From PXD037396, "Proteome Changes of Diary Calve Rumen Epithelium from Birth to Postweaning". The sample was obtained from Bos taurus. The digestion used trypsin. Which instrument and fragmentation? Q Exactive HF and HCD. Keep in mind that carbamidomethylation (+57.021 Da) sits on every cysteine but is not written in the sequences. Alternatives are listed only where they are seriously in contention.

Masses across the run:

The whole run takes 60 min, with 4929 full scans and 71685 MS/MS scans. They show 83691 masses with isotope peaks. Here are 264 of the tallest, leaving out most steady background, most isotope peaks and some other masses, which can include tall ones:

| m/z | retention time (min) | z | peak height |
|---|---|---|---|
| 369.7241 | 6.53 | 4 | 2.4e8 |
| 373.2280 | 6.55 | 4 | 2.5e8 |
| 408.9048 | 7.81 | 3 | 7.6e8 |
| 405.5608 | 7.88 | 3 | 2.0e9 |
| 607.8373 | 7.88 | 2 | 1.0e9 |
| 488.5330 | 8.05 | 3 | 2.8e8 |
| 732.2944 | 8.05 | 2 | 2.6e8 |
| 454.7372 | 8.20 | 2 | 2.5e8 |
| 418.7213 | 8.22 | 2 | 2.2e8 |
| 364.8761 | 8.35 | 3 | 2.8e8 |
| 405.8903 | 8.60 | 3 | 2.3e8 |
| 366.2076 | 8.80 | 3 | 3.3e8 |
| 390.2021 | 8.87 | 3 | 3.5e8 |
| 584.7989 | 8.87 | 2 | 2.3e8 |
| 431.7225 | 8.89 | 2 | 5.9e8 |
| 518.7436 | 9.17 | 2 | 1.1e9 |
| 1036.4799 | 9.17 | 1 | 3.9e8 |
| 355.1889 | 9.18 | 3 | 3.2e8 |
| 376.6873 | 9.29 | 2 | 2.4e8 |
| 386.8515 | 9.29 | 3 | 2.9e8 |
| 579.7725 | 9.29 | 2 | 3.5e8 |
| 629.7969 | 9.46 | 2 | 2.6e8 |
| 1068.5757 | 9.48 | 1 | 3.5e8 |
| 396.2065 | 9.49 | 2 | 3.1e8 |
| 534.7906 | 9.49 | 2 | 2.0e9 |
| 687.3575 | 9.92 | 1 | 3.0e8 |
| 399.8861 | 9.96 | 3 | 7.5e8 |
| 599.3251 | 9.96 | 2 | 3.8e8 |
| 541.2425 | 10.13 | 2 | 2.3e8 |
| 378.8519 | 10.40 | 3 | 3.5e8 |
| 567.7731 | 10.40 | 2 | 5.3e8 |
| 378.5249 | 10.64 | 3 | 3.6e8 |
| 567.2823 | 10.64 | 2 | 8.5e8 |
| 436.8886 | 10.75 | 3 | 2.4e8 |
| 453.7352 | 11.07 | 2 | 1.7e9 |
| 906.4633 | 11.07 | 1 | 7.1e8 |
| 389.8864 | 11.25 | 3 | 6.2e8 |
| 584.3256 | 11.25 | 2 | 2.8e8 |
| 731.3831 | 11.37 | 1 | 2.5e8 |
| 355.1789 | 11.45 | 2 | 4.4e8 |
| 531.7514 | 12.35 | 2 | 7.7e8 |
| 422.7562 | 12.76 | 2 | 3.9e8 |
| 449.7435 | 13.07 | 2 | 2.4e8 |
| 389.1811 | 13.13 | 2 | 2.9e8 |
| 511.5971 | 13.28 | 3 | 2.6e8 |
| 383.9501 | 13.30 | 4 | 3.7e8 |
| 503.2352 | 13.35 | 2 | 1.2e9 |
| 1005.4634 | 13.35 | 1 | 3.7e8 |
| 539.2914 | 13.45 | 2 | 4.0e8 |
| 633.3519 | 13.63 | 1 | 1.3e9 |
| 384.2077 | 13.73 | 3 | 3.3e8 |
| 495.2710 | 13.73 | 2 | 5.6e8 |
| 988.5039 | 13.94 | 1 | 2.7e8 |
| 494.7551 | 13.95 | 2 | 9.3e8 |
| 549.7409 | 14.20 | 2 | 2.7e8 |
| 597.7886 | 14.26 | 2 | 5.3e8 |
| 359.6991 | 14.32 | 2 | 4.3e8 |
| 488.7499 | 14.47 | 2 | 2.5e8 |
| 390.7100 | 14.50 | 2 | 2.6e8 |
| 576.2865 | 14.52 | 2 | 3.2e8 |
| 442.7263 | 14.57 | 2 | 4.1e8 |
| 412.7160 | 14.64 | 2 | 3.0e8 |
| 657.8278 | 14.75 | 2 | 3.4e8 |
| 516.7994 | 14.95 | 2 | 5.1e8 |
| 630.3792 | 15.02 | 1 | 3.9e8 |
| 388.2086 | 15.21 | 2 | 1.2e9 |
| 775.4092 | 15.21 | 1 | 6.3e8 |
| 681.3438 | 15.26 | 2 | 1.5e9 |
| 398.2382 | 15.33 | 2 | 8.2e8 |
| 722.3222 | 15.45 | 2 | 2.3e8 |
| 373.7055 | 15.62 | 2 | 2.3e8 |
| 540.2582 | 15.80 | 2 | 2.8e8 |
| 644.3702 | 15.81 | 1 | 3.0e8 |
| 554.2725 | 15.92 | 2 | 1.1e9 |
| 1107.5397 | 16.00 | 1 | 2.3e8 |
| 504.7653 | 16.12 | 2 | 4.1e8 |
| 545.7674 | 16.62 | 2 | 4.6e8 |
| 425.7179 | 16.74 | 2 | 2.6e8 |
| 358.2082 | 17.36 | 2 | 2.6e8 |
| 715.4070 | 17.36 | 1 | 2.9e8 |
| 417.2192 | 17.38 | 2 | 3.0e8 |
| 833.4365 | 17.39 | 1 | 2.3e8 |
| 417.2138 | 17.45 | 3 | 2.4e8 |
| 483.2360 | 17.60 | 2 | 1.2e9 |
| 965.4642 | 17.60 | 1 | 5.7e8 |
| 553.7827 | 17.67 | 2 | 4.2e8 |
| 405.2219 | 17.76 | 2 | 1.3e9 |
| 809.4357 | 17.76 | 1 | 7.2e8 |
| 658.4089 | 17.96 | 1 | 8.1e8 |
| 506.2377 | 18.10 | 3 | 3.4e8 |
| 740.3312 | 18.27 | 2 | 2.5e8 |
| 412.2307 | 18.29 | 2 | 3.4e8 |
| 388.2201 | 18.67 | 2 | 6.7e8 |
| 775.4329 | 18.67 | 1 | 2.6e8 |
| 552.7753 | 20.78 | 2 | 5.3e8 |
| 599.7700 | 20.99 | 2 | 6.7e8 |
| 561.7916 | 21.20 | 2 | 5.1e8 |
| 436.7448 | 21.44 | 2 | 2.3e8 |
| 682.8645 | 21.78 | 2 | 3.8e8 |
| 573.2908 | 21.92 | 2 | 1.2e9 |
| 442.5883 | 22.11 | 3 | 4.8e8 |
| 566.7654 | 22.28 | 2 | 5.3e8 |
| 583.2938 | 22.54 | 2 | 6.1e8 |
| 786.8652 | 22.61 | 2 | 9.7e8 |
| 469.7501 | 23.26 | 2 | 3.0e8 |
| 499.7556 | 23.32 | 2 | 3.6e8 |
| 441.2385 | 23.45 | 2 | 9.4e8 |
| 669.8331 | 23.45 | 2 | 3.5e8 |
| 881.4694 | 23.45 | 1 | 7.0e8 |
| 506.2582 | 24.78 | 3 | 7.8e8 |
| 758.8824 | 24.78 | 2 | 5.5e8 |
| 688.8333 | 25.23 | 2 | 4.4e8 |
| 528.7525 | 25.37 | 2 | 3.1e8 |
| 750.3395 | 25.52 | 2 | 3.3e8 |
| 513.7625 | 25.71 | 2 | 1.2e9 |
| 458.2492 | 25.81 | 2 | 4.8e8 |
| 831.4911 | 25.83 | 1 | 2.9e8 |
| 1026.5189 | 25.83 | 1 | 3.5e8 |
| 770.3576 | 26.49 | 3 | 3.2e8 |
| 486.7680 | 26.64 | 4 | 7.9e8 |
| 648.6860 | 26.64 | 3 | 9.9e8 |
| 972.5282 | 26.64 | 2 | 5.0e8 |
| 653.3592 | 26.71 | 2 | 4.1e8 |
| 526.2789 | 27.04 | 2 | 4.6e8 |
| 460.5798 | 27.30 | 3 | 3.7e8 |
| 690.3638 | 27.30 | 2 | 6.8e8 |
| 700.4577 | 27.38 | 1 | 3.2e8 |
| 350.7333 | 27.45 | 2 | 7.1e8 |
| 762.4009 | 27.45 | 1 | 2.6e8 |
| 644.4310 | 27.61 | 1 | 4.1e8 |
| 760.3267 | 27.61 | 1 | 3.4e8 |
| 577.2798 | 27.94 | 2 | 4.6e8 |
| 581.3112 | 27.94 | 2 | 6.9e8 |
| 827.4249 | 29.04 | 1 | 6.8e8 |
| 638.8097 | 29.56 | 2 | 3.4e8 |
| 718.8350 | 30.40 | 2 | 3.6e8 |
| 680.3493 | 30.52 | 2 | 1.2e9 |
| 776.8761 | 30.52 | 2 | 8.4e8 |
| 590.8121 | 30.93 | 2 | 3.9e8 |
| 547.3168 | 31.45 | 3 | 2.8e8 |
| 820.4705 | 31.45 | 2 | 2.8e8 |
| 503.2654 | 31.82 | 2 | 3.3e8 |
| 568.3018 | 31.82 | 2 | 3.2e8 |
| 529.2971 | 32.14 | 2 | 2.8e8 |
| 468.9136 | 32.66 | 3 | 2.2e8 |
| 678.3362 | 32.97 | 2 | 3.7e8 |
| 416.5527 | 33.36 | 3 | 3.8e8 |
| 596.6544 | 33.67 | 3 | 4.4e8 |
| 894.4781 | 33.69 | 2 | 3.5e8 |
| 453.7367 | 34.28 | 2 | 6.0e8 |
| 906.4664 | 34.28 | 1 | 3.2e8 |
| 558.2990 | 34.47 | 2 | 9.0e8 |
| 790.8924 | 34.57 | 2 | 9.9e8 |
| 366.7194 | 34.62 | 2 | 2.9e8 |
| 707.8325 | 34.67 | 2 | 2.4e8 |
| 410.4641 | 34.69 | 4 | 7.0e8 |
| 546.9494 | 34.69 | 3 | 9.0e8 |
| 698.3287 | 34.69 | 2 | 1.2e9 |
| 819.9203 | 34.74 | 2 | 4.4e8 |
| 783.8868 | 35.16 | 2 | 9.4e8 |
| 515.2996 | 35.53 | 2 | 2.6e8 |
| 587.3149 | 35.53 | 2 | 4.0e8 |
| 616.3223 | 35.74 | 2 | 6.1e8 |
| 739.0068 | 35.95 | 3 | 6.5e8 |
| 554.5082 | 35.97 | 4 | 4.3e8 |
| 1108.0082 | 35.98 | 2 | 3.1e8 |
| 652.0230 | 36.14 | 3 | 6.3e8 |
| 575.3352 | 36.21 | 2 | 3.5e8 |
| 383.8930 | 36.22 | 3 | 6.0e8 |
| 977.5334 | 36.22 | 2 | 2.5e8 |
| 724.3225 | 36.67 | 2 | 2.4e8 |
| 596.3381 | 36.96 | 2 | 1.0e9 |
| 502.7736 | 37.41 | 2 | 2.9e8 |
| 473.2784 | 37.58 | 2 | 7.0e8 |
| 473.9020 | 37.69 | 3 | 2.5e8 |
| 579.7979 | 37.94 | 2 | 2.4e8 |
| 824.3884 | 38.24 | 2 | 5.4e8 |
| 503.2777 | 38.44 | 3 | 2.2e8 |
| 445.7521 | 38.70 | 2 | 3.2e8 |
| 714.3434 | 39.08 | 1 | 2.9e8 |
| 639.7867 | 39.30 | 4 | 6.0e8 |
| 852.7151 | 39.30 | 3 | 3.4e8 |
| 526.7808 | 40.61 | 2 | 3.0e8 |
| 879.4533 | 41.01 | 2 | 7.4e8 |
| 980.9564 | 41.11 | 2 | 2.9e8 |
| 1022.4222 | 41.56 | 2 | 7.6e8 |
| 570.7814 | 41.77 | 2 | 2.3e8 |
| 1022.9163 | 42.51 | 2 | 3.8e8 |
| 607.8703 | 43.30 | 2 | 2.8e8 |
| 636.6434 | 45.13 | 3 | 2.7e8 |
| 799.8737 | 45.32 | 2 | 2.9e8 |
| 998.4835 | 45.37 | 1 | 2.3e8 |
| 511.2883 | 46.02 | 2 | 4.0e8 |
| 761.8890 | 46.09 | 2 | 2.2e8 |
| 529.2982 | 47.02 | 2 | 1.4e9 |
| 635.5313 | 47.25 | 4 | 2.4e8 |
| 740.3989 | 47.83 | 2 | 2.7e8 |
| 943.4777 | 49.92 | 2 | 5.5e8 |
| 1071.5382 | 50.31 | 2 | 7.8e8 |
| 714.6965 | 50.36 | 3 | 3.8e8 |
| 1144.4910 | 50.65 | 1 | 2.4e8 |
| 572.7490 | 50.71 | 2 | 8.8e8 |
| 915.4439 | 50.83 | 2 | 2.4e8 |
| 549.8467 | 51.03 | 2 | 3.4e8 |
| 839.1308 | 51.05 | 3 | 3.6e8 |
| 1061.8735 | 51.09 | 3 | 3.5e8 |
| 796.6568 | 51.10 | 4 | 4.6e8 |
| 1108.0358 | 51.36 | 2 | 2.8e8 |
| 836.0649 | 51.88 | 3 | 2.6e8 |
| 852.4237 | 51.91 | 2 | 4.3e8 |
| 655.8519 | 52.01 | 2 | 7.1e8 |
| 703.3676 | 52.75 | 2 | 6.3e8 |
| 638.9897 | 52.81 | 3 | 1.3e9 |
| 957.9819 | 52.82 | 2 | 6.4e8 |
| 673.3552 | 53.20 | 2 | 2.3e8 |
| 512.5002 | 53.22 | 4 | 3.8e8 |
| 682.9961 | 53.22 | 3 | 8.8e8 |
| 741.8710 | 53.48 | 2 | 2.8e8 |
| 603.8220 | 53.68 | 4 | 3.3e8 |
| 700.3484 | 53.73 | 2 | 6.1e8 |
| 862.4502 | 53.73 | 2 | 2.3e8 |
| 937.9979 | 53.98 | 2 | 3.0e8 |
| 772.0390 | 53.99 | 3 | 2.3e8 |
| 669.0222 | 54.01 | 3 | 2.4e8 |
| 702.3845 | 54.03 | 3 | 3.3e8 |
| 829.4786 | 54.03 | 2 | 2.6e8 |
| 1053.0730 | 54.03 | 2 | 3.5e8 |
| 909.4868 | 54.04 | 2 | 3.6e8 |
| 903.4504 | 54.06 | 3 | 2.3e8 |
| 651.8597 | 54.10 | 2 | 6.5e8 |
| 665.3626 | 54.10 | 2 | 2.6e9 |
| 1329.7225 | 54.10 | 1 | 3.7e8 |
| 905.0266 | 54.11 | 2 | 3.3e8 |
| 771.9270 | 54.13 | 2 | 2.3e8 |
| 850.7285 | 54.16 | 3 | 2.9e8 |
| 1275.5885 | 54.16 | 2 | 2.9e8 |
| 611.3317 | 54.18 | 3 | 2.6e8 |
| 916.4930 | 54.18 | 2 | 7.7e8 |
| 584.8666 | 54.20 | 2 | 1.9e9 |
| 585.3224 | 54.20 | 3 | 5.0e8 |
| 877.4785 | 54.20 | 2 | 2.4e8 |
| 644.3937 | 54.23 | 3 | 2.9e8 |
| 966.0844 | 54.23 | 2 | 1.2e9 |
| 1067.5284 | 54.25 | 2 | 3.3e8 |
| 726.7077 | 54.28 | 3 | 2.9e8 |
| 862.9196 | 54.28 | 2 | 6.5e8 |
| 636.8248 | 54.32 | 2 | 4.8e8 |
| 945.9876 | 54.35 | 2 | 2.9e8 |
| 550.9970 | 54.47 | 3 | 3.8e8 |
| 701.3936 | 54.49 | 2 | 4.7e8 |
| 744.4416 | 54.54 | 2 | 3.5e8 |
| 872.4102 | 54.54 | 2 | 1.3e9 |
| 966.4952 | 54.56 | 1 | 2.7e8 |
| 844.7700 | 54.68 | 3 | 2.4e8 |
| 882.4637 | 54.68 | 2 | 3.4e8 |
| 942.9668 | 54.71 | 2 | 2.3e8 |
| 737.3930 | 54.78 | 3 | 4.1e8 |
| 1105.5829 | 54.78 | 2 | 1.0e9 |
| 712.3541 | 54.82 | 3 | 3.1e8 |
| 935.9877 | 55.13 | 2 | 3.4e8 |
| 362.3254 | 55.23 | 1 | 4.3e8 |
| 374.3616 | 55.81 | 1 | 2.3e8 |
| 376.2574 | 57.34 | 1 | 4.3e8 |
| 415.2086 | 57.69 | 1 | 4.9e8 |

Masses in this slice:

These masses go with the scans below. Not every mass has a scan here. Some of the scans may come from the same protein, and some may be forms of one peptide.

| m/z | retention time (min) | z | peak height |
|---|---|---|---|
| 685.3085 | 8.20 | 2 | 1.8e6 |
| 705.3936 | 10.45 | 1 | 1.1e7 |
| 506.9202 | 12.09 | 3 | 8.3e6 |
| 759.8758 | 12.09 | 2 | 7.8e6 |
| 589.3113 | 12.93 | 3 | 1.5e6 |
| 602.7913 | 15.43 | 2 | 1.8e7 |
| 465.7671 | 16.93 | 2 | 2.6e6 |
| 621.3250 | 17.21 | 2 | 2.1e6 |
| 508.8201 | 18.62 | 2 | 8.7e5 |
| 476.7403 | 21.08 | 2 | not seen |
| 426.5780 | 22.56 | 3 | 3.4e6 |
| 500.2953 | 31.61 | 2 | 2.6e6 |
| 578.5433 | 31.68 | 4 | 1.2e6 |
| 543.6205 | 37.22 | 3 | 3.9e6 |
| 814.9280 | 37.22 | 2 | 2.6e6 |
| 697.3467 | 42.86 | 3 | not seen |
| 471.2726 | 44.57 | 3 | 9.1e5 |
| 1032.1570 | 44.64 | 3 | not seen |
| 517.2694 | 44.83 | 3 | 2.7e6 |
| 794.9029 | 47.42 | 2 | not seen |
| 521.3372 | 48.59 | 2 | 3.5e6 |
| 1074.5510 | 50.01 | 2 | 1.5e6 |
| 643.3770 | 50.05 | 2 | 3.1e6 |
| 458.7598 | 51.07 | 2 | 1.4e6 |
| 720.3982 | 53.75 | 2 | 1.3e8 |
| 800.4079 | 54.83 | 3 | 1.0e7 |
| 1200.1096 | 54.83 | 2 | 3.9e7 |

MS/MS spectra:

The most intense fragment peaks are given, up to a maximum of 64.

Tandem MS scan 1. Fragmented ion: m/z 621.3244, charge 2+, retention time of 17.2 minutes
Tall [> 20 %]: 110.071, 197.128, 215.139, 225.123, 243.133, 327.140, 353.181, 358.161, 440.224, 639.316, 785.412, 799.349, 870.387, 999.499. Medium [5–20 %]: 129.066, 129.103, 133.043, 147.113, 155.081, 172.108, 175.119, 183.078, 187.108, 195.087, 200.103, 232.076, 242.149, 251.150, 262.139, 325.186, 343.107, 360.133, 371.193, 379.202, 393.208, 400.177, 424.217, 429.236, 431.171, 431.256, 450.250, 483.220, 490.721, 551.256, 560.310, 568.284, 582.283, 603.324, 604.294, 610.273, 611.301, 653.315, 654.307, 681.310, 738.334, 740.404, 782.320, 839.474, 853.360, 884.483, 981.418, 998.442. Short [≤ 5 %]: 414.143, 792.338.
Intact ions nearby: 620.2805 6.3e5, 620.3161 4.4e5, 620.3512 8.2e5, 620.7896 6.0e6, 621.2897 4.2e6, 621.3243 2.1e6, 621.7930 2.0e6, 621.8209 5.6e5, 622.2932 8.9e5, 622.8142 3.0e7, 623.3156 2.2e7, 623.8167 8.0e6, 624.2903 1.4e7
Fragment assignments:
y1-H2O 129.103
y1 147.113
a2 215.139
b2-H2O 225.123
b2 243.133
int VPQ 325.186
b3 358.161
y7++ 393.208
y4 431.256
int PQEQ 483.220
y5 560.310
y7 785.412
y8 884.483
y9 999.499
Possible identities:
- LEDVPQEQGVK: very strong
Source protein: Epidermal growth factor receptor kinase substrate 8-like protein 2 (EPS8L2, G5E5T1)

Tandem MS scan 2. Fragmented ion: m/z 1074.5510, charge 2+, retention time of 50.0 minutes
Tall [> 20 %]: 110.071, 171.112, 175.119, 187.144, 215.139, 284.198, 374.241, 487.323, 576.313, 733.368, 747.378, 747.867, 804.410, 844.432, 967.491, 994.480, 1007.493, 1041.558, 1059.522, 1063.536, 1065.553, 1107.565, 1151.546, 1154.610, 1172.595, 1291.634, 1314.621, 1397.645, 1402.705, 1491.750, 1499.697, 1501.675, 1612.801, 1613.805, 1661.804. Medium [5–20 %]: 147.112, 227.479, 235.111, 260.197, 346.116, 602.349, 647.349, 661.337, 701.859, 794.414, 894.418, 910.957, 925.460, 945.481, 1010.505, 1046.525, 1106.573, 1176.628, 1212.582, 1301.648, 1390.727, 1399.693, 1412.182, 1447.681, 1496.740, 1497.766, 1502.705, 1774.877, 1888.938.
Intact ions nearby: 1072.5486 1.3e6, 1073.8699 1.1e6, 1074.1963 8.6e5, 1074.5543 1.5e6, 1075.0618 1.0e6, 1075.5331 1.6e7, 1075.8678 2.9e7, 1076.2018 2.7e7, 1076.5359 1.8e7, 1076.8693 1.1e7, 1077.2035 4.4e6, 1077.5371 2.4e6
Fragment assignments:
y1 147.112
a2 187.144
b2 215.139
y2 260.197
y3 374.241
y4 487.323
y5 602.349
y16++ 910.957
y17++ 967.491
y9-NH3 1046.525
y9 1063.536
p-H2O++ 1065.553
y10 1176.628
y11 1291.634
y12 1390.727
b13 1447.681
y13 1491.750
b15 1661.804
b16 1774.877
b17 1888.938
Possible identities:
- TILSNQTVDIPENVDINLK and a sodium ion in place of a proton (+21.982 Da), position not fixed by the fragments: strong
Source protein: Large ribosomal subunit protein uL6 (RPL9, Q3SYR7)

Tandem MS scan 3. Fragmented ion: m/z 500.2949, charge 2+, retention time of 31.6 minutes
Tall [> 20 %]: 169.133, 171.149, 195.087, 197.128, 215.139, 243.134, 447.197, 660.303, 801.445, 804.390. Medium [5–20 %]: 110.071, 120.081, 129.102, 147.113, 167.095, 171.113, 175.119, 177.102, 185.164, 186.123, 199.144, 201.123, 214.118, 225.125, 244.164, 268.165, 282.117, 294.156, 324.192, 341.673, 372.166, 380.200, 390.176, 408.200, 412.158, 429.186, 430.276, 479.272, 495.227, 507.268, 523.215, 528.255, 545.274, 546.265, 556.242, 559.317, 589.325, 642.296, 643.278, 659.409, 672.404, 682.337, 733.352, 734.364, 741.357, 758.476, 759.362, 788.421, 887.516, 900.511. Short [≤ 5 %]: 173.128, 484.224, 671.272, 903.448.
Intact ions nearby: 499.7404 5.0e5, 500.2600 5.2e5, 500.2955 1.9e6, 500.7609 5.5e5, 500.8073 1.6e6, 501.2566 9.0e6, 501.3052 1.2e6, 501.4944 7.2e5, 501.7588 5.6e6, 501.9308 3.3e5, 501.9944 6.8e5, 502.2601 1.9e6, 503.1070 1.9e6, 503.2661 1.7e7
Fragment assignments:
a2 171.149
y1 175.119
b2 199.144
y4 430.276
y5 559.317
y6 672.404
y7 801.445
y8 900.511
Possible identities:
- VVELEAAIR: strong
Source protein: Envoplakin (EVPL, E1B9N6)

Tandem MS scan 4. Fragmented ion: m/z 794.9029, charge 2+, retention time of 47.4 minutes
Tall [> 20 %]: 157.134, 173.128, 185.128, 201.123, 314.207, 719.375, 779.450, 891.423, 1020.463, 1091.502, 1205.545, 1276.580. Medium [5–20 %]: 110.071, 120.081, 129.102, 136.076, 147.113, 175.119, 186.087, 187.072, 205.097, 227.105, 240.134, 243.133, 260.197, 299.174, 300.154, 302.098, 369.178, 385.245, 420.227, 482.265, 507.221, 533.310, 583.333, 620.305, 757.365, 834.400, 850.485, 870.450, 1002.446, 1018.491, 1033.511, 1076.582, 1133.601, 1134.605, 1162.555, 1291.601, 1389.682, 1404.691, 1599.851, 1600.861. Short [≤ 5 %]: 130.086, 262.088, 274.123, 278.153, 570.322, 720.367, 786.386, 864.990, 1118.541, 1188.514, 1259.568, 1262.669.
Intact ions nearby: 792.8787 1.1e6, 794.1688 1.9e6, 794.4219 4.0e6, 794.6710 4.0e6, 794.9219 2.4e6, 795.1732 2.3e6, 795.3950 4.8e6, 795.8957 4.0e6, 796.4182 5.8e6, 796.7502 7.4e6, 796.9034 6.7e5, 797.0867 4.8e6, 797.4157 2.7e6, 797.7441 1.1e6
Fragment assignments:
H immonium 110.071
y1-H2O 129.102
y1-NH3 130.086
Y immonium 136.076
y1 147.113
a2 157.134
b2 185.128
y2 278.153
y4 507.221
y5 620.305
y6 757.365
p-NH3++ 786.386
y7 870.450
y8 1033.511
y9 1162.555
y10 1291.601
y11 1404.691
Possible identities:
- AIIEEYLHLNDMK: very strong
Source protein: Eukaryotic translation initiation factor 4 gamma 1 (EIF4G1, F1MX04)

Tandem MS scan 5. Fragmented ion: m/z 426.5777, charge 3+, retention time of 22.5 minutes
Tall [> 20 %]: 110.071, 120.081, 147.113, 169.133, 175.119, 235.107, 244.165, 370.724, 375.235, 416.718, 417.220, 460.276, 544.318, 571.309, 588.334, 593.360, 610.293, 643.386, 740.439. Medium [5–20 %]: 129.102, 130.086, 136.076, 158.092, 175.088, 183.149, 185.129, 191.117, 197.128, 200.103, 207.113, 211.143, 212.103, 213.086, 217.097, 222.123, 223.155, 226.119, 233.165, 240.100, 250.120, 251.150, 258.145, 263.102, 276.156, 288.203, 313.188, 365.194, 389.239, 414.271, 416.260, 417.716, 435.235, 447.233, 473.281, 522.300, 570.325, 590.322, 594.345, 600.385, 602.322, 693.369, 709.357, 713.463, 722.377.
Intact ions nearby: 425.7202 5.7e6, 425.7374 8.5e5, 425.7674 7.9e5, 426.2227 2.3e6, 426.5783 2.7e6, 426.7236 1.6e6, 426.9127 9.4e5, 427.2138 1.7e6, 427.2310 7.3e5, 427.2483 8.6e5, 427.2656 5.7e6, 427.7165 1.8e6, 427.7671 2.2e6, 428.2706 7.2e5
Fragment assignments:
H immonium 110.071
y1-H2O 129.102
y1-NH3 130.086
y1 147.113
y2 244.165
b3 365.194
b9++ 460.276
b7 693.369
Possible identities:
- VQHLTGGLIDPK: strong
Source protein: Envoplakin (EVPL, E1B9N6)

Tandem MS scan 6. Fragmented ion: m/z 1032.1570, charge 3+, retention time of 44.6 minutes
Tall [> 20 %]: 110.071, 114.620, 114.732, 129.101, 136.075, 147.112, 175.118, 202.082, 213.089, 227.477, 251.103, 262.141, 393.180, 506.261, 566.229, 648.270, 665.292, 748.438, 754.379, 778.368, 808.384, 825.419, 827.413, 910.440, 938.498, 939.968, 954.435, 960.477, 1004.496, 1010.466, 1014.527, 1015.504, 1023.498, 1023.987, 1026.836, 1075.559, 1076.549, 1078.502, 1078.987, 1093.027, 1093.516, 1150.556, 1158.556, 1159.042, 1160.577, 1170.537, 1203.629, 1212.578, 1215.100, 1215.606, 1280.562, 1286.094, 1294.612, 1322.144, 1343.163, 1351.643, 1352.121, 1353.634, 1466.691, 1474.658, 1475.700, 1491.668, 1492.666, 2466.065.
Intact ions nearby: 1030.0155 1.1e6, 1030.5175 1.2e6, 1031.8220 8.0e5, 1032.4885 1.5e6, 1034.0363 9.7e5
Fragment assignments:
H immonium 110.071
y1-H2O 129.101
Y immonium 136.075
y1 147.112
int SN 202.082
b2 251.103
y2 262.141
y3 393.180
y4 506.261
b5 566.229
b6-NH3 648.270
b6 665.292
y6 754.379
b7 778.368
y7-NH3 808.384
y7 825.419
y23+++ 910.440
y8 938.498
y17-H2O++ 1015.504
y9 1075.559
b18++ 1078.502
y18++ 1093.027
y19++ 1158.556
b20++ 1170.537
y10 1203.629
b21-NH3++ 1212.578
y20++ 1215.100
y20++ isotope 1215.606
b22-NH3++ 1286.094
b22++ 1294.612
b13 1491.668
b13 isotope 1492.666
Possible identities:
- YSNSNVIMHETSQYHVQHLATFIMDK isolated at M+1: moderate
- YSNSNVIMHETSQ[+0.9840]YHVQHLATFIMDK: very weak
Deamidation and a 13C precursor both add about 1 Da.
Source protein: Epidermal growth factor receptor kinase substrate 8-like protein 2 (EPS8L2, G5E5T1)

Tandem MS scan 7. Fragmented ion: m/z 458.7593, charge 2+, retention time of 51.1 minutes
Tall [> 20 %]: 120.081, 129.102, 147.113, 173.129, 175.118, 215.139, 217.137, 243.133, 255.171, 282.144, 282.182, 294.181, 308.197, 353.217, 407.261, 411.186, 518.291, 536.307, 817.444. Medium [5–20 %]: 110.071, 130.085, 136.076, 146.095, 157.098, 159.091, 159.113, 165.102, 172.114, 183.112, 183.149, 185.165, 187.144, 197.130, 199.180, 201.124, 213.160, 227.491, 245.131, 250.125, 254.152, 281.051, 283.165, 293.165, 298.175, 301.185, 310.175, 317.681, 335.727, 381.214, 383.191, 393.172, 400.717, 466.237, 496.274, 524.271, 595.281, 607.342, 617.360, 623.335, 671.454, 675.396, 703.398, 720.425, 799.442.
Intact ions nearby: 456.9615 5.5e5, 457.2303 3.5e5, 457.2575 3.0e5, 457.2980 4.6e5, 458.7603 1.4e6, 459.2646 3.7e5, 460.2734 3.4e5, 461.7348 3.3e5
Fragment assignments:
F immonium 120.081
y1-H2O 129.102
y1-NH3 130.085
y1 147.113
int EL-CO 215.139
int EL 243.133
int N[-17.0265]LA 282.144
a3 282.182
y2 294.181
b3 310.175
a4 353.217
b4 381.214
y7-NH3++ 400.717
y3 407.261
int N[-17.0265]LAE 411.186
y4-H2O 518.291
y4 536.307
y5 607.342
b6 623.335
y6-NH3 703.398
y6 720.425
y7-H2O 799.442
y7 817.444
Possible identities:
- VN[-17.0265]LAELFK: moderate
Source protein: Peroxiredoxin-5, mitochondrial (PRDX5, Q9BGI1), if the peptide is right

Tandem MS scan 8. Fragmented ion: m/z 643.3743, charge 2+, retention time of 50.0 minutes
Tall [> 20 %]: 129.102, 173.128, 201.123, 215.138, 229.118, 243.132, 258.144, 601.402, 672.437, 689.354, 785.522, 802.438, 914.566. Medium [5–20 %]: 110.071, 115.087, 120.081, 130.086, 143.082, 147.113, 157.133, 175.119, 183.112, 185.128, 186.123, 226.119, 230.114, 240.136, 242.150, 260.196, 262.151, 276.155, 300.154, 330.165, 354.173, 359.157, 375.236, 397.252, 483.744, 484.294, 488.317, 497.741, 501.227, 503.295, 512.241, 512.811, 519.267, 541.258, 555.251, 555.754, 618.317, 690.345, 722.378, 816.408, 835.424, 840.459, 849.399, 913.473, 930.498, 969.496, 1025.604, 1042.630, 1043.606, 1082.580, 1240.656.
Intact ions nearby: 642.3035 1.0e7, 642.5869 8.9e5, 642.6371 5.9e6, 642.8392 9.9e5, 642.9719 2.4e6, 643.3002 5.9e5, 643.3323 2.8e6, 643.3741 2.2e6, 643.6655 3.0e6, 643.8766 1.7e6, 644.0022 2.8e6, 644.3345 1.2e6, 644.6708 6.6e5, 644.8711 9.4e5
Fragment assignments:
a2 115.087
b2 143.082
y1 175.119
b3-H2O 226.119
y2 262.151
b4-H2O 354.173
int TQE 359.157
y3 375.236
y4 488.317
b5 501.227
y9-H2O++ 512.811
y5 601.402
y6 672.437
y7 785.522
y8 914.566
y9-NH3 1025.604
y9 1042.630
Possible identities:
- AATQELALLISR: very strong
Source protein: Envoplakin (EVPL, E1B9N6)
Probably mixed in: ISIEMNGTLEDQLSHLK (3+, m/z 643.33): y1 147.113, b2 201.123, y2 260.196, y3 397.252, y7 840.459, y8 969.496, y9 1082.580, y11 1240.656

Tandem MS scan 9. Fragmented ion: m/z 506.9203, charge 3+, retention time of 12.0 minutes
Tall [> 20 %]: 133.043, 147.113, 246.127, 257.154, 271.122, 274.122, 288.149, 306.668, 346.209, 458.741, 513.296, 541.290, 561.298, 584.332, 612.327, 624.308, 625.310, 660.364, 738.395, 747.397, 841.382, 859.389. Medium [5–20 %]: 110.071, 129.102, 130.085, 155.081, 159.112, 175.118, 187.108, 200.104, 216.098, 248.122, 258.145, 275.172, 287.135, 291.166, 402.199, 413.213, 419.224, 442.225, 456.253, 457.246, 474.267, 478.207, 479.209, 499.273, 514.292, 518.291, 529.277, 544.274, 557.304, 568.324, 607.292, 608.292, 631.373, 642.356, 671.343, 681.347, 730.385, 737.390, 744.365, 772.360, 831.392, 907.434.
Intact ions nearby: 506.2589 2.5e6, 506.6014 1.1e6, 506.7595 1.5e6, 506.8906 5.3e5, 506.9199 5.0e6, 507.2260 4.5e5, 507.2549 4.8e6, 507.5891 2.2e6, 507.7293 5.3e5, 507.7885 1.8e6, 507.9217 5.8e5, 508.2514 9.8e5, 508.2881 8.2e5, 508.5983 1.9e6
Fragment assignments:
y1-H2O 129.102
y1-NH3 130.085
C(cam) immonium 133.043
y1 147.113
int PG 155.081
int SV-CO 159.112
int SV 187.108
int QA 200.104
int SQ 216.098
y2-NH3 258.145
b2-NH3 271.122
y2 275.172
int SQA 287.135
b2 288.149
b6++ 306.668
y3 346.209
int SVSQ 402.199
b4 442.225
y4-H2O 456.253
y4-NH3 457.246
y4 474.267
a5 513.296
b5 541.290
y5-NH3 544.274
y5 561.298
a6 584.332
y12-H2O++ 607.292
b6 612.327
y6-H2O 642.356
y6 660.364
y7-NH3 730.385
a7 744.365
y7 747.397
b7 772.360
a8 831.392
b8-H2O 841.382
b8 859.389
y8 907.434
Possible identities:
- MRPGVACSVSQAQK: very strong
Source protein: Large ribosomal subunit protein uL6 (RPL9, Q3SYR7)

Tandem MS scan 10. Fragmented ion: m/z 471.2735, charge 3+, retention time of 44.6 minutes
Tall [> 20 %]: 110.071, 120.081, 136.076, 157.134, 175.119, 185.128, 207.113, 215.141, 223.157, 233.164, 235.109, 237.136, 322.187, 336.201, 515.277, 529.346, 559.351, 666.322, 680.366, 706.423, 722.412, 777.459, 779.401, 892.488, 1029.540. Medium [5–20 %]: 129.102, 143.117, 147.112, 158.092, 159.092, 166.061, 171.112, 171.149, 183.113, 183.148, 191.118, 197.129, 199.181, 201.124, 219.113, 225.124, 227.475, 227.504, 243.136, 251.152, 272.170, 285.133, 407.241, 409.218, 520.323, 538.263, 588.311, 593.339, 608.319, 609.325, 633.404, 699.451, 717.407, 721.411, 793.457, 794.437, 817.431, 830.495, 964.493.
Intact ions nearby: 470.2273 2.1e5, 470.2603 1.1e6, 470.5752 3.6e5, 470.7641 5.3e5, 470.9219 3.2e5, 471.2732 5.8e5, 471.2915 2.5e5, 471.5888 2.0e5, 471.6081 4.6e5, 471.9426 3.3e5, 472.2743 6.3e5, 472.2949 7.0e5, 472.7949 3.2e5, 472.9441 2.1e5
Fragment assignments:
H immonium 110.071
F immonium 120.081
a2 157.134
y1-NH3 158.092
y1 175.119
b2 185.128
y3++ 219.113
y2 322.187
int VVH 336.201
int AVVH 407.241
y8++ 515.277
b5 520.323
y4 538.263
b6 633.404
y5 666.322
y6 779.401
y7 892.488
y8 1029.540
Possible identities:
- IAVVHILQTDFR: very strong
Source protein: SPRY domain-containing protein 4 (SPRYD4, A0AAA9TJJ2)

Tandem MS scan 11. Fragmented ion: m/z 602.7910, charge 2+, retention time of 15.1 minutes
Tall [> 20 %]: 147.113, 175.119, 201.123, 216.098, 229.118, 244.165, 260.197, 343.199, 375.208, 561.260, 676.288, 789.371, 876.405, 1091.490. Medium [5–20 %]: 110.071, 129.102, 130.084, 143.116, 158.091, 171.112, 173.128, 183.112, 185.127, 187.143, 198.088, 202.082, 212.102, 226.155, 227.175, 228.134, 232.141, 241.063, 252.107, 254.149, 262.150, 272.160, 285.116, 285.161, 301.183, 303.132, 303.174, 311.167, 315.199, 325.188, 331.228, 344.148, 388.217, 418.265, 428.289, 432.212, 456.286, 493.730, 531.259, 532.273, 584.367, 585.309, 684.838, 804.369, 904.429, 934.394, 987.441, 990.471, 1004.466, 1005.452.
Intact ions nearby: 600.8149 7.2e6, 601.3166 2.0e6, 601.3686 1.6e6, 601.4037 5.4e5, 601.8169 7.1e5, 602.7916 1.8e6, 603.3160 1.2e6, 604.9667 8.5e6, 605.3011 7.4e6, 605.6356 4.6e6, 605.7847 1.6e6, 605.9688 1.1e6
Fragment assignments:
y1-NH3 158.091
a2 173.128
y1 175.119
b2-H2O 183.112
b2 201.123
y2 232.141
a3 301.183
y3 303.174
b3-H2O 311.167
y4 432.212
y9-H2O++ 493.730
y5 561.260
y6 676.288
y7 789.371
y8 876.405
y9-NH3 987.441
y9 1004.466
y10 1091.490
Possible identities:
- LSQSLDEEAGR: very strong
Source protein: Envoplakin (EVPL, E1B9N6)

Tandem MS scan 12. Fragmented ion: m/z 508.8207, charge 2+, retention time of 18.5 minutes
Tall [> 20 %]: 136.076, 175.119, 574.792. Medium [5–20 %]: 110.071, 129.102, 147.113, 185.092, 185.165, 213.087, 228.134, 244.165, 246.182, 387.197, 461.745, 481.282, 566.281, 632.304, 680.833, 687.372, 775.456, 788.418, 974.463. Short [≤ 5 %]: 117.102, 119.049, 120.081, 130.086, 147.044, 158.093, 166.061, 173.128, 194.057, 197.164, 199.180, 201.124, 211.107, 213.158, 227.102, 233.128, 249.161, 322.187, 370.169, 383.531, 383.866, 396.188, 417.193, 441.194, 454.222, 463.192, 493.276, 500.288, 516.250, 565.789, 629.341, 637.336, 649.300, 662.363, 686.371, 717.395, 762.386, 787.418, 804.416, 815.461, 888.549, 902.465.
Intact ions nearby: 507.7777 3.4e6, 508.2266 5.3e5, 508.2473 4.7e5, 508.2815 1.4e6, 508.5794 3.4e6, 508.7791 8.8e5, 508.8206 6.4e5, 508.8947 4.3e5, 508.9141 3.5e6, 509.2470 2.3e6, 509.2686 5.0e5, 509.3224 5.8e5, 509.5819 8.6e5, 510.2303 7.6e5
Fragment assignments:
y1-H2O 129.102
y1-NH3 130.086
y1 147.113
y6 662.363
y7 775.456
y8 888.549
Possible identities:
- KLLTEATLK: moderate
Source protein: Phenylalanine--tRNA ligase alpha subunit (FARSA, A7MBD4), if the peptide is right

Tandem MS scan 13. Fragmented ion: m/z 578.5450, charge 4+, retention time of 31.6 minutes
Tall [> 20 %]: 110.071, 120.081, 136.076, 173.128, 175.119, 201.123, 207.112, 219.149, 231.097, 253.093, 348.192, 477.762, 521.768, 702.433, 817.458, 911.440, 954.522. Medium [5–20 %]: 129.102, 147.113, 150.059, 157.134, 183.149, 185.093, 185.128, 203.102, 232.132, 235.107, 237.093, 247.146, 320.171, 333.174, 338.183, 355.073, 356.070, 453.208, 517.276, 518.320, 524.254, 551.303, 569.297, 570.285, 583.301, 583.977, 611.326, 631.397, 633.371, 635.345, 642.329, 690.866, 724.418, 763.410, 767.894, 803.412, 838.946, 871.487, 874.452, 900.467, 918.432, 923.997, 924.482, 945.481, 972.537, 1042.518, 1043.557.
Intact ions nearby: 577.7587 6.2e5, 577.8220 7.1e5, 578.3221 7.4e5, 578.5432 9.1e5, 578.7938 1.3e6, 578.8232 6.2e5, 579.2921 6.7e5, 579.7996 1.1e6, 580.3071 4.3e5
Fragment assignments:
H immonium 110.071
F immonium 120.081
Y immonium 136.076
y1 175.119
a2 207.112
b2 235.107
y15+++ 583.301
y5 635.345
y6 763.410
y12++ 767.894
y13++ 803.412
y15++ 874.452
y7 900.467
y16++ 923.997
Possible identities:
- AYTEVAAAHQQQLHQLEFAR: very strong
Source protein: Envoplakin (EVPL, E1B9N6)

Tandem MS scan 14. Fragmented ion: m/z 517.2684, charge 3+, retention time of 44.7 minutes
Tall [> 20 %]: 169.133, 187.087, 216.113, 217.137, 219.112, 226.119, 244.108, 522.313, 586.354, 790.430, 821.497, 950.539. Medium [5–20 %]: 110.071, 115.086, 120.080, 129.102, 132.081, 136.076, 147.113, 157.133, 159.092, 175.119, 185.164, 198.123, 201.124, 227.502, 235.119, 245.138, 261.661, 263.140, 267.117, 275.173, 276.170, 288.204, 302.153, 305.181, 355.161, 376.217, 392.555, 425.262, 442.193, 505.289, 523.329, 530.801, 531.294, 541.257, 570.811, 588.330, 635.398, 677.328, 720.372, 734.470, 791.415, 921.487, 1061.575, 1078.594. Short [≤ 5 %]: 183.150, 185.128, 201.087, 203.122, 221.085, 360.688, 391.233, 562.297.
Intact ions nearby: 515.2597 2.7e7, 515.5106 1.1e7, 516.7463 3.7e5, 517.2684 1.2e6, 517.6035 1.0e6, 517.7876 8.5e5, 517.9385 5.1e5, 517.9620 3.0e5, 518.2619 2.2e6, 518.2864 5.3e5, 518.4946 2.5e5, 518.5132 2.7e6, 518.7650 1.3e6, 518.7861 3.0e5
Fragment assignments:
H immonium 110.071
W immonium 159.092
y1 175.119
int PQ-CO 198.123
a2 216.113
int PQ 226.119
int PH 235.119
b2 244.108
y4++ 261.661
y2 288.204
int PQE 355.161
y10+++ 392.555
y3 425.262
int PQES 442.193
y4-NH3 505.289
y4 522.313
y9-H2O++ 530.801
y9-NH3++ 531.294
y10++ 588.330
y5 635.398
y6 734.470
y7 821.497
y8 950.539
y9-NH3 1061.575
y9 1078.594
Possible identities:
- GWMPQESVLPHLR: very strong
Source protein: Envoplakin (EVPL, E1B9N6)

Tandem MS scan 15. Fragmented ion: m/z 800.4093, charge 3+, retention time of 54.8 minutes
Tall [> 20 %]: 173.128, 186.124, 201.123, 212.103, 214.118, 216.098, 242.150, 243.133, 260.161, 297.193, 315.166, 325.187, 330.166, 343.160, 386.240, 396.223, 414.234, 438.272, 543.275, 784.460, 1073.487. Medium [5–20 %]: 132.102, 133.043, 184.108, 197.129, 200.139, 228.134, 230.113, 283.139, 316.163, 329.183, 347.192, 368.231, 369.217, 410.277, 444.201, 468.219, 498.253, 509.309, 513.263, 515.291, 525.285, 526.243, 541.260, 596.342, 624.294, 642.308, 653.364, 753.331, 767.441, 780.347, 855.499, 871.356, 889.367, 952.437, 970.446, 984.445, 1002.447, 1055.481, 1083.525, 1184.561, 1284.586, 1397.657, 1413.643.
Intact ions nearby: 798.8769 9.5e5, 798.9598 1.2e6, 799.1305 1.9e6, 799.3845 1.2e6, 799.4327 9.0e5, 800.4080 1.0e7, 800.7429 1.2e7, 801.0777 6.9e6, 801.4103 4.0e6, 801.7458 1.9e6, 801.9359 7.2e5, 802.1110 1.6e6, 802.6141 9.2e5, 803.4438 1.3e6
Fragment assignments:
y1 132.102
C(cam) immonium 133.043
a2 173.128
b2 201.123
int GTG 216.098
y2-H2O 242.150
y2-NH3 243.133
y2 260.161
int APN 283.139
b3 315.166
int PNI 325.187
y3-H2O 329.183
y3-NH3 330.166
int NVE 343.160
y3 347.192
a4 386.240
b4-H2O 396.223
b4 414.234
int PNIL 438.272
b5-NH3 526.243
int PDGTGL 541.260
b5 543.275
int PNILSQ 653.364
y7-NH3 767.441
y7 784.460
y8 855.499
b10-H2O 952.437
b10 970.446
b11 1083.525
b12 1184.561
b14-H2O 1413.643
Possible identities:
- SLNVEPDGTGLTCSLAPNILSQL: very strong
Source protein: Peroxiredoxin-5, mitochondrial (PRDX5, Q9BGI1)

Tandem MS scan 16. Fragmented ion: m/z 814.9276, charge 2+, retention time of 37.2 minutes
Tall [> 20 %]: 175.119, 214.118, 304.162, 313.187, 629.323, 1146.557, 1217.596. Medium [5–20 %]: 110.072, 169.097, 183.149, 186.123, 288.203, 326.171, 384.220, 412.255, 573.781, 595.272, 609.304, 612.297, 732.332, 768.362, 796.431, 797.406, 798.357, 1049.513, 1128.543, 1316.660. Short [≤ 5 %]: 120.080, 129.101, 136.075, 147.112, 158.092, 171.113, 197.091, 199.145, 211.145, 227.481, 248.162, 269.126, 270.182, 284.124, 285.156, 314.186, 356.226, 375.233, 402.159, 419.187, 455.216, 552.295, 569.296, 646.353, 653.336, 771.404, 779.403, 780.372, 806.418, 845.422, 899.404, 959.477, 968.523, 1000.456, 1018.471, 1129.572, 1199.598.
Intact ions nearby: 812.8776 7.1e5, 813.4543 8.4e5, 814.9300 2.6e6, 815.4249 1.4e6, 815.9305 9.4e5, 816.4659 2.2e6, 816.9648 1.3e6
Fragment assignments:
H immonium 110.072
F immonium 120.080
y1-H2O 129.101
y1 147.112
int AP 169.097
int VA 171.113
a2 186.123
b2-NH3 197.091
int VV 199.145
b2 214.118
y2 248.162
int VVA 270.182
b3 313.187
b4 412.255
int PGFIH 552.295
y10++ 573.781
y5 595.272
y11++ 609.304
int PGFIHT 653.336
y6 732.332
p-NH3++ 806.418
y7 845.422
y9 1049.513
y10-H2O 1128.543
y10 1146.557
y11-H2O 1199.598
y11 1217.596
y12 1316.660
Possible identities:
- VNVVAPGFIHTDMTK: very strong
Source protein: 3-oxoacyl-[acyl-carrier-protein] reductase (CBR4, A4IFA7)

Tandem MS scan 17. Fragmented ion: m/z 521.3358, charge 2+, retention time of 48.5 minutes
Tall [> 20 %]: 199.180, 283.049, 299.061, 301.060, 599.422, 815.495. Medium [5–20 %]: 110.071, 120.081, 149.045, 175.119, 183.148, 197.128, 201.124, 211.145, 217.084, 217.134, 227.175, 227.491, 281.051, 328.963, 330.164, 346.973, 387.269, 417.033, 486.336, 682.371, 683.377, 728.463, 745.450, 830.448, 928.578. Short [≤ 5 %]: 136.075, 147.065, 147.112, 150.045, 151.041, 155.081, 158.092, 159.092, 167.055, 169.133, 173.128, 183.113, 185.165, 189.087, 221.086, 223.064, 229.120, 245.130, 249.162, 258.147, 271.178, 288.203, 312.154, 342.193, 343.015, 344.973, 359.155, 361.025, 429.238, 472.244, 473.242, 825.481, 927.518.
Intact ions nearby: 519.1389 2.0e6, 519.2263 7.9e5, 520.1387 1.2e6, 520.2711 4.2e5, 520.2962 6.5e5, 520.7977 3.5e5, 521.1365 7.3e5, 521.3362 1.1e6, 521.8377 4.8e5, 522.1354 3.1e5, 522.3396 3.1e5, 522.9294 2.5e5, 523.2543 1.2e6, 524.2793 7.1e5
Fragment assignments:
y1-NH3 158.092
int LS-CO 173.128
y1 175.119
int LS-H2O 183.113
a2 199.180
int LS 201.124
b2 227.175
y2-NH3 271.178
y2 288.203
int LSE-H2O 312.154
int LSE 330.164
y3 387.269
y4 486.336
y5 599.422
y6 728.463
y7 815.495
y8 928.578
Possible identities:
- LLSELVVLR: very strong
Source protein: Envoplakin (EVPL, E1B9N6)

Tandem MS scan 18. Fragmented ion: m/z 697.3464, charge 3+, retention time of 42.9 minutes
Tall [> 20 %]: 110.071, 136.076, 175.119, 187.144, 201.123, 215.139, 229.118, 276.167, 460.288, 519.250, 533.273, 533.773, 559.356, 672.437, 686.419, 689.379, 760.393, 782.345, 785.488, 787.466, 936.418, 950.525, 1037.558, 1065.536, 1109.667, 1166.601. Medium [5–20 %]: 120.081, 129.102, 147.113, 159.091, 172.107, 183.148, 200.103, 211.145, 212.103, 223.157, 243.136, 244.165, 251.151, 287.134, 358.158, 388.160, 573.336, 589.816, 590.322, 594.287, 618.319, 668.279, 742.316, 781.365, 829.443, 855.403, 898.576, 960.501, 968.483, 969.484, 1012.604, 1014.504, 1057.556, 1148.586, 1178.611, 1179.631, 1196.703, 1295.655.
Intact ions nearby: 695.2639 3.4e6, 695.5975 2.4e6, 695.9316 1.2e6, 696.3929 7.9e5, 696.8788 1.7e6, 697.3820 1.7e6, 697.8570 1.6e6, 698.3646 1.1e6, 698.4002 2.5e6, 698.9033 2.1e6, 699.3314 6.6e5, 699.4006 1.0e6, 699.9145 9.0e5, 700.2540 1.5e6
Fragment assignments:
H immonium 110.071
W immonium 159.091
y1 175.119
a2 215.139
b2 243.136
y2 276.167
y5 519.250
y6 618.319
y8 760.393
b6 782.345
b8 936.418
y10 960.501
y11 1057.556
Possible identities:
- IETDHWPGPPSLAAVGADTR: very strong
Source protein: Actin binding LIM protein 1 (ABLIM1, A0A3Q1MQ81)
Probably mixed in: VEESYDLVATLR (2+, m/z 697.86): b2 229.118, b3 358.158, y4 460.288, y5 559.356, y6 672.437, y7 787.466, y8 950.525, y9 1037.558, y10 1166.601

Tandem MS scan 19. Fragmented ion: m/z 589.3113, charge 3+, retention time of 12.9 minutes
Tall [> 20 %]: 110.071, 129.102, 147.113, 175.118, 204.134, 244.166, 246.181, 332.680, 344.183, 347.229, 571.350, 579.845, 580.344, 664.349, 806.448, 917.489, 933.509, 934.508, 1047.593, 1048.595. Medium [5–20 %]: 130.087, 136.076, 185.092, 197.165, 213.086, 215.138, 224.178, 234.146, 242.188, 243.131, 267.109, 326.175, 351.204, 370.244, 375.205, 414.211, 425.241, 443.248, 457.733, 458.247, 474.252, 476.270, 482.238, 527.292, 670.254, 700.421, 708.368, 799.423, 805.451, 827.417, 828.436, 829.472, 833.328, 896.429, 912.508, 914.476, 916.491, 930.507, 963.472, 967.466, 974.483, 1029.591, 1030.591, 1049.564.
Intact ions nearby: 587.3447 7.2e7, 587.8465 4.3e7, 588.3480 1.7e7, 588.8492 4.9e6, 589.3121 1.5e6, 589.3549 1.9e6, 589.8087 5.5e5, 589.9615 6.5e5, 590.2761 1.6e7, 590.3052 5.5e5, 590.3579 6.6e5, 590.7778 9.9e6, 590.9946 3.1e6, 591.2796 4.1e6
Fragment assignments:
H immonium 110.071
Y immonium 136.076
y1 175.118
b5++ 332.680
b6++ 414.211
b4 527.292
b5 664.349
a6 799.423
b6 827.417
b7 974.483
Possible identities:
- RIEQHYFGKGSSSIR isolated at M+1: weak
Source protein: Metaxin-2 (MTX2, F6RBN9), if the peptide is right

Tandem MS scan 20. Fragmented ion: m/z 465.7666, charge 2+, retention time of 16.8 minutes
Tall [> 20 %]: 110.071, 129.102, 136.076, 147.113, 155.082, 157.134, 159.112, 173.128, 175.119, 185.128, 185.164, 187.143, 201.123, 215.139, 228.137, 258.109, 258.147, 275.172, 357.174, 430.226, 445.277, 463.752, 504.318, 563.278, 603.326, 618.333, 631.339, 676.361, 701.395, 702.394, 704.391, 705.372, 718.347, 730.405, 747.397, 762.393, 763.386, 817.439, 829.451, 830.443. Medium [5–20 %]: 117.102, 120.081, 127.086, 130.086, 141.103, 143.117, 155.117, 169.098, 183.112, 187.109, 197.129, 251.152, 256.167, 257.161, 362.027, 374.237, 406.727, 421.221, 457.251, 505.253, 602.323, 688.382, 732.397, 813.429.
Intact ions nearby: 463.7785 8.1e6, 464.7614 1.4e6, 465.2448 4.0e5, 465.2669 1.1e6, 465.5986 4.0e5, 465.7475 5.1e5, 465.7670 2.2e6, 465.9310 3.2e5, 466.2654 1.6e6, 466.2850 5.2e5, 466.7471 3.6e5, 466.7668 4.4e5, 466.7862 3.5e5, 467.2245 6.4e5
Fragment assignments:
y1-H2O 129.102
y1-NH3 130.086
y1 147.113
a2 173.128
b2-H2O 183.112
b2 201.123
y2-H2O 257.161
int GEA 258.109
y2-NH3 258.147
y2 275.172
int VGEA 357.174
y3 374.237
y4 445.277
p-NH3++ 457.251
y6 631.339
y7 730.405
y8 817.439
Possible identities:
- LSVGEAVQK: very strong
Source protein: Envoplakin (EVPL, E1B9N6)

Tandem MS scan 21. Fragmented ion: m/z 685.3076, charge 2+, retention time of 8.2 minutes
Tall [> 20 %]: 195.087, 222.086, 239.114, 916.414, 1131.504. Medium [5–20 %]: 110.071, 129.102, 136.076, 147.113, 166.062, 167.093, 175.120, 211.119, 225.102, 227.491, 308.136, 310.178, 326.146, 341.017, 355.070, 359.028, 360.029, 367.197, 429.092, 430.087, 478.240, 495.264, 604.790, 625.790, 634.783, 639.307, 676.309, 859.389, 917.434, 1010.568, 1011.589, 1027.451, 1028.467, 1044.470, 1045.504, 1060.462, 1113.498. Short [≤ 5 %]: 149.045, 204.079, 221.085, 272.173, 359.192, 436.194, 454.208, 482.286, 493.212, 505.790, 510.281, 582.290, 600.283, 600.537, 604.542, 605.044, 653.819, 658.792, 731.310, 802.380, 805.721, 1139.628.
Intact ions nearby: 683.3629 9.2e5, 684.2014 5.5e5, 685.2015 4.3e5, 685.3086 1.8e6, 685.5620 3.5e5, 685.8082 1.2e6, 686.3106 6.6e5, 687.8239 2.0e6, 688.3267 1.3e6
Fragment assignments:
H immonium 110.071
y1-H2O 129.102
Y immonium 136.076
y1 147.113
a2 211.119
b2 239.114
b3-H2O 308.136
y2 310.178
b3 326.146
y3 367.197
b4-H2O 436.194
b4 454.208
b5-H2O 493.212
y4 495.264
y5 582.290
y12-H2O++ 625.790
y12++ 634.783
y6 639.307
p-H2O++ 676.309
b7 731.310
y7 802.380
y8 859.389
y9 916.414
y10-NH3 1027.451
y10 1044.470
b11 1060.462
y11-H2O 1113.498
y11 1131.504
Possible identities:
- THSQGGYGSQGYK: very strong
Source protein: Phenylalanine--tRNA ligase alpha subunit (FARSA, A7MBD4)

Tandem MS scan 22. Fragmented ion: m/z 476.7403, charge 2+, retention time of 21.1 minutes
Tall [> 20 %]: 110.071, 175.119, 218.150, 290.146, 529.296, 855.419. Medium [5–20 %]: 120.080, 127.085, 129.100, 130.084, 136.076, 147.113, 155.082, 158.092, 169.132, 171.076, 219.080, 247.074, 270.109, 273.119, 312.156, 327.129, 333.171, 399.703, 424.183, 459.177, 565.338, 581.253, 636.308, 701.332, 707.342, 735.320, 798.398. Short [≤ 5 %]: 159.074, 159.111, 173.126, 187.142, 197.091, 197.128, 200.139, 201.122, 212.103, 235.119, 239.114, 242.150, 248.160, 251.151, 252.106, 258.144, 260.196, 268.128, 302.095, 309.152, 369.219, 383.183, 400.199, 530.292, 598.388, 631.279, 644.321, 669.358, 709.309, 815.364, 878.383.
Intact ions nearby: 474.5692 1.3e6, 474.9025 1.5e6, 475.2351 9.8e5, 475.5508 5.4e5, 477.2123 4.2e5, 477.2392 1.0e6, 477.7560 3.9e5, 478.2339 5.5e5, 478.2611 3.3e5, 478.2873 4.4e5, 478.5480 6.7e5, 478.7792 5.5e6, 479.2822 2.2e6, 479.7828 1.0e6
Fragment assignments:
a2 127.085
y1-NH3 130.084
y1 147.113
b2 155.082
y2-H2O 200.139
y2-NH3 201.122
int GPG 212.103
y2 218.150
int PGD 270.109
b4 309.152
int DPV 312.156
int GPGD 327.129
y3 333.171
y8++ 399.703
b5 424.183
y5 529.296
int PGDPVD 581.253
y6 644.321
b8 735.320
y8 798.398
y9 855.419
Possible identities:
- PGPGDPVDAK: very strong
Source protein: Cytochrome c oxidase assembly factor 3 homolog, mitochondrial (COA3, Q3T0E3)

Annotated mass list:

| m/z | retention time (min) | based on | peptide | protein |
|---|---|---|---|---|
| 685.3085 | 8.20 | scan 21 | THSQGGYGSQGYK | FARSA |
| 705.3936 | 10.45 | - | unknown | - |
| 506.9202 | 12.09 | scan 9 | MRPGVACSVSQAQK | RPL9 |
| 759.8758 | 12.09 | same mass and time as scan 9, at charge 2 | MRPGVACSVSQAQK | RPL9 |
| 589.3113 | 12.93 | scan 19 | RIEQHYFGKGSSSIR isolated at M+1 (uncertain) | MTX2, if the peptide is right |
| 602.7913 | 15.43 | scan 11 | LSQSLDEEAGR | EVPL |
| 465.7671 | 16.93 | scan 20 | LSVGEAVQK | EVPL |
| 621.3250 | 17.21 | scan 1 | LEDVPQEQGVK | EPS8L2 |
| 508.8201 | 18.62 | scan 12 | KLLTEATLK (uncertain) | FARSA, if the peptide is right |
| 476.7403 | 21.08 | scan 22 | PGPGDPVDAK | COA3 |
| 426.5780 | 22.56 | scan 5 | VQHLTGGLIDPK | EVPL |
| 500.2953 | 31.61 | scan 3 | VVELEAAIR | EVPL |
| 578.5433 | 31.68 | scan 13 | AYTEVAAAHQQQLHQLEFAR | EVPL |
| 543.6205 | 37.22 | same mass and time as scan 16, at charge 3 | VNVVAPGFIHTDMTK | CBR4 |
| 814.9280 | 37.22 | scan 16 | VNVVAPGFIHTDMTK | CBR4 |
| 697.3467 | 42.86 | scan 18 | IETDHWPGPPSLAAVGADTR | ABLIM1 |
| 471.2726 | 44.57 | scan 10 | IAVVHILQTDFR | SPRYD4 |
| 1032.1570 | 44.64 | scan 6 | YSNSNVIMHETSQYHVQHLATFIMDK isolated at M+1 (uncertain) | EPS8L2 |
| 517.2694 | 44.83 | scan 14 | GWMPQESVLPHLR | EVPL |
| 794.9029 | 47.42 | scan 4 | AIIEEYLHLNDMK | EIF4G1 |
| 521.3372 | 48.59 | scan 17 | LLSELVVLR | EVPL |
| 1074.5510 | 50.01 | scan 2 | TILSNQTVDIPENVDINLK plus a sodium ion in place of a proton (+21.982 Da), site not determined | RPL9 |
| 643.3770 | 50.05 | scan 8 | AATQELALLISR | EVPL |
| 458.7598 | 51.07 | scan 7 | VN[-17.0265]LAELFK (uncertain) | PRDX5, if the peptide is right |
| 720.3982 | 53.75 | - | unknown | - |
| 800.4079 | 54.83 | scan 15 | SLNVEPDGTGLTCSLAPNILSQL | PRDX5 |
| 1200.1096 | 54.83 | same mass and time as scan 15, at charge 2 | SLNVEPDGTGLTCSLAPNILSQL | PRDX5 |

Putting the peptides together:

- Scans 1 and 6: 2 peptides of Epidermal growth factor receptor kinase substrate 8-like protein 2 (EPS8L2, G5E5T1). These scans cover residues 177-202 and 689-699 of its 851 residues.
- Scans 2 and 9: 2 peptides of Large ribosomal subunit protein uL6 (RPL9, Q3SYR7). These scans cover residues 3-21 and 128-141 of its 192 residues.
- Scans 3, 5, 8, 11, 13, 14, 17 and 20: 8 peptides of Envoplakin (EVPL, E1B9N6). These scans cover residues 34-45, 857-876, 1114-1122, 1228-1236, 1375-1385 and 1899-1932 of its 2017 residues.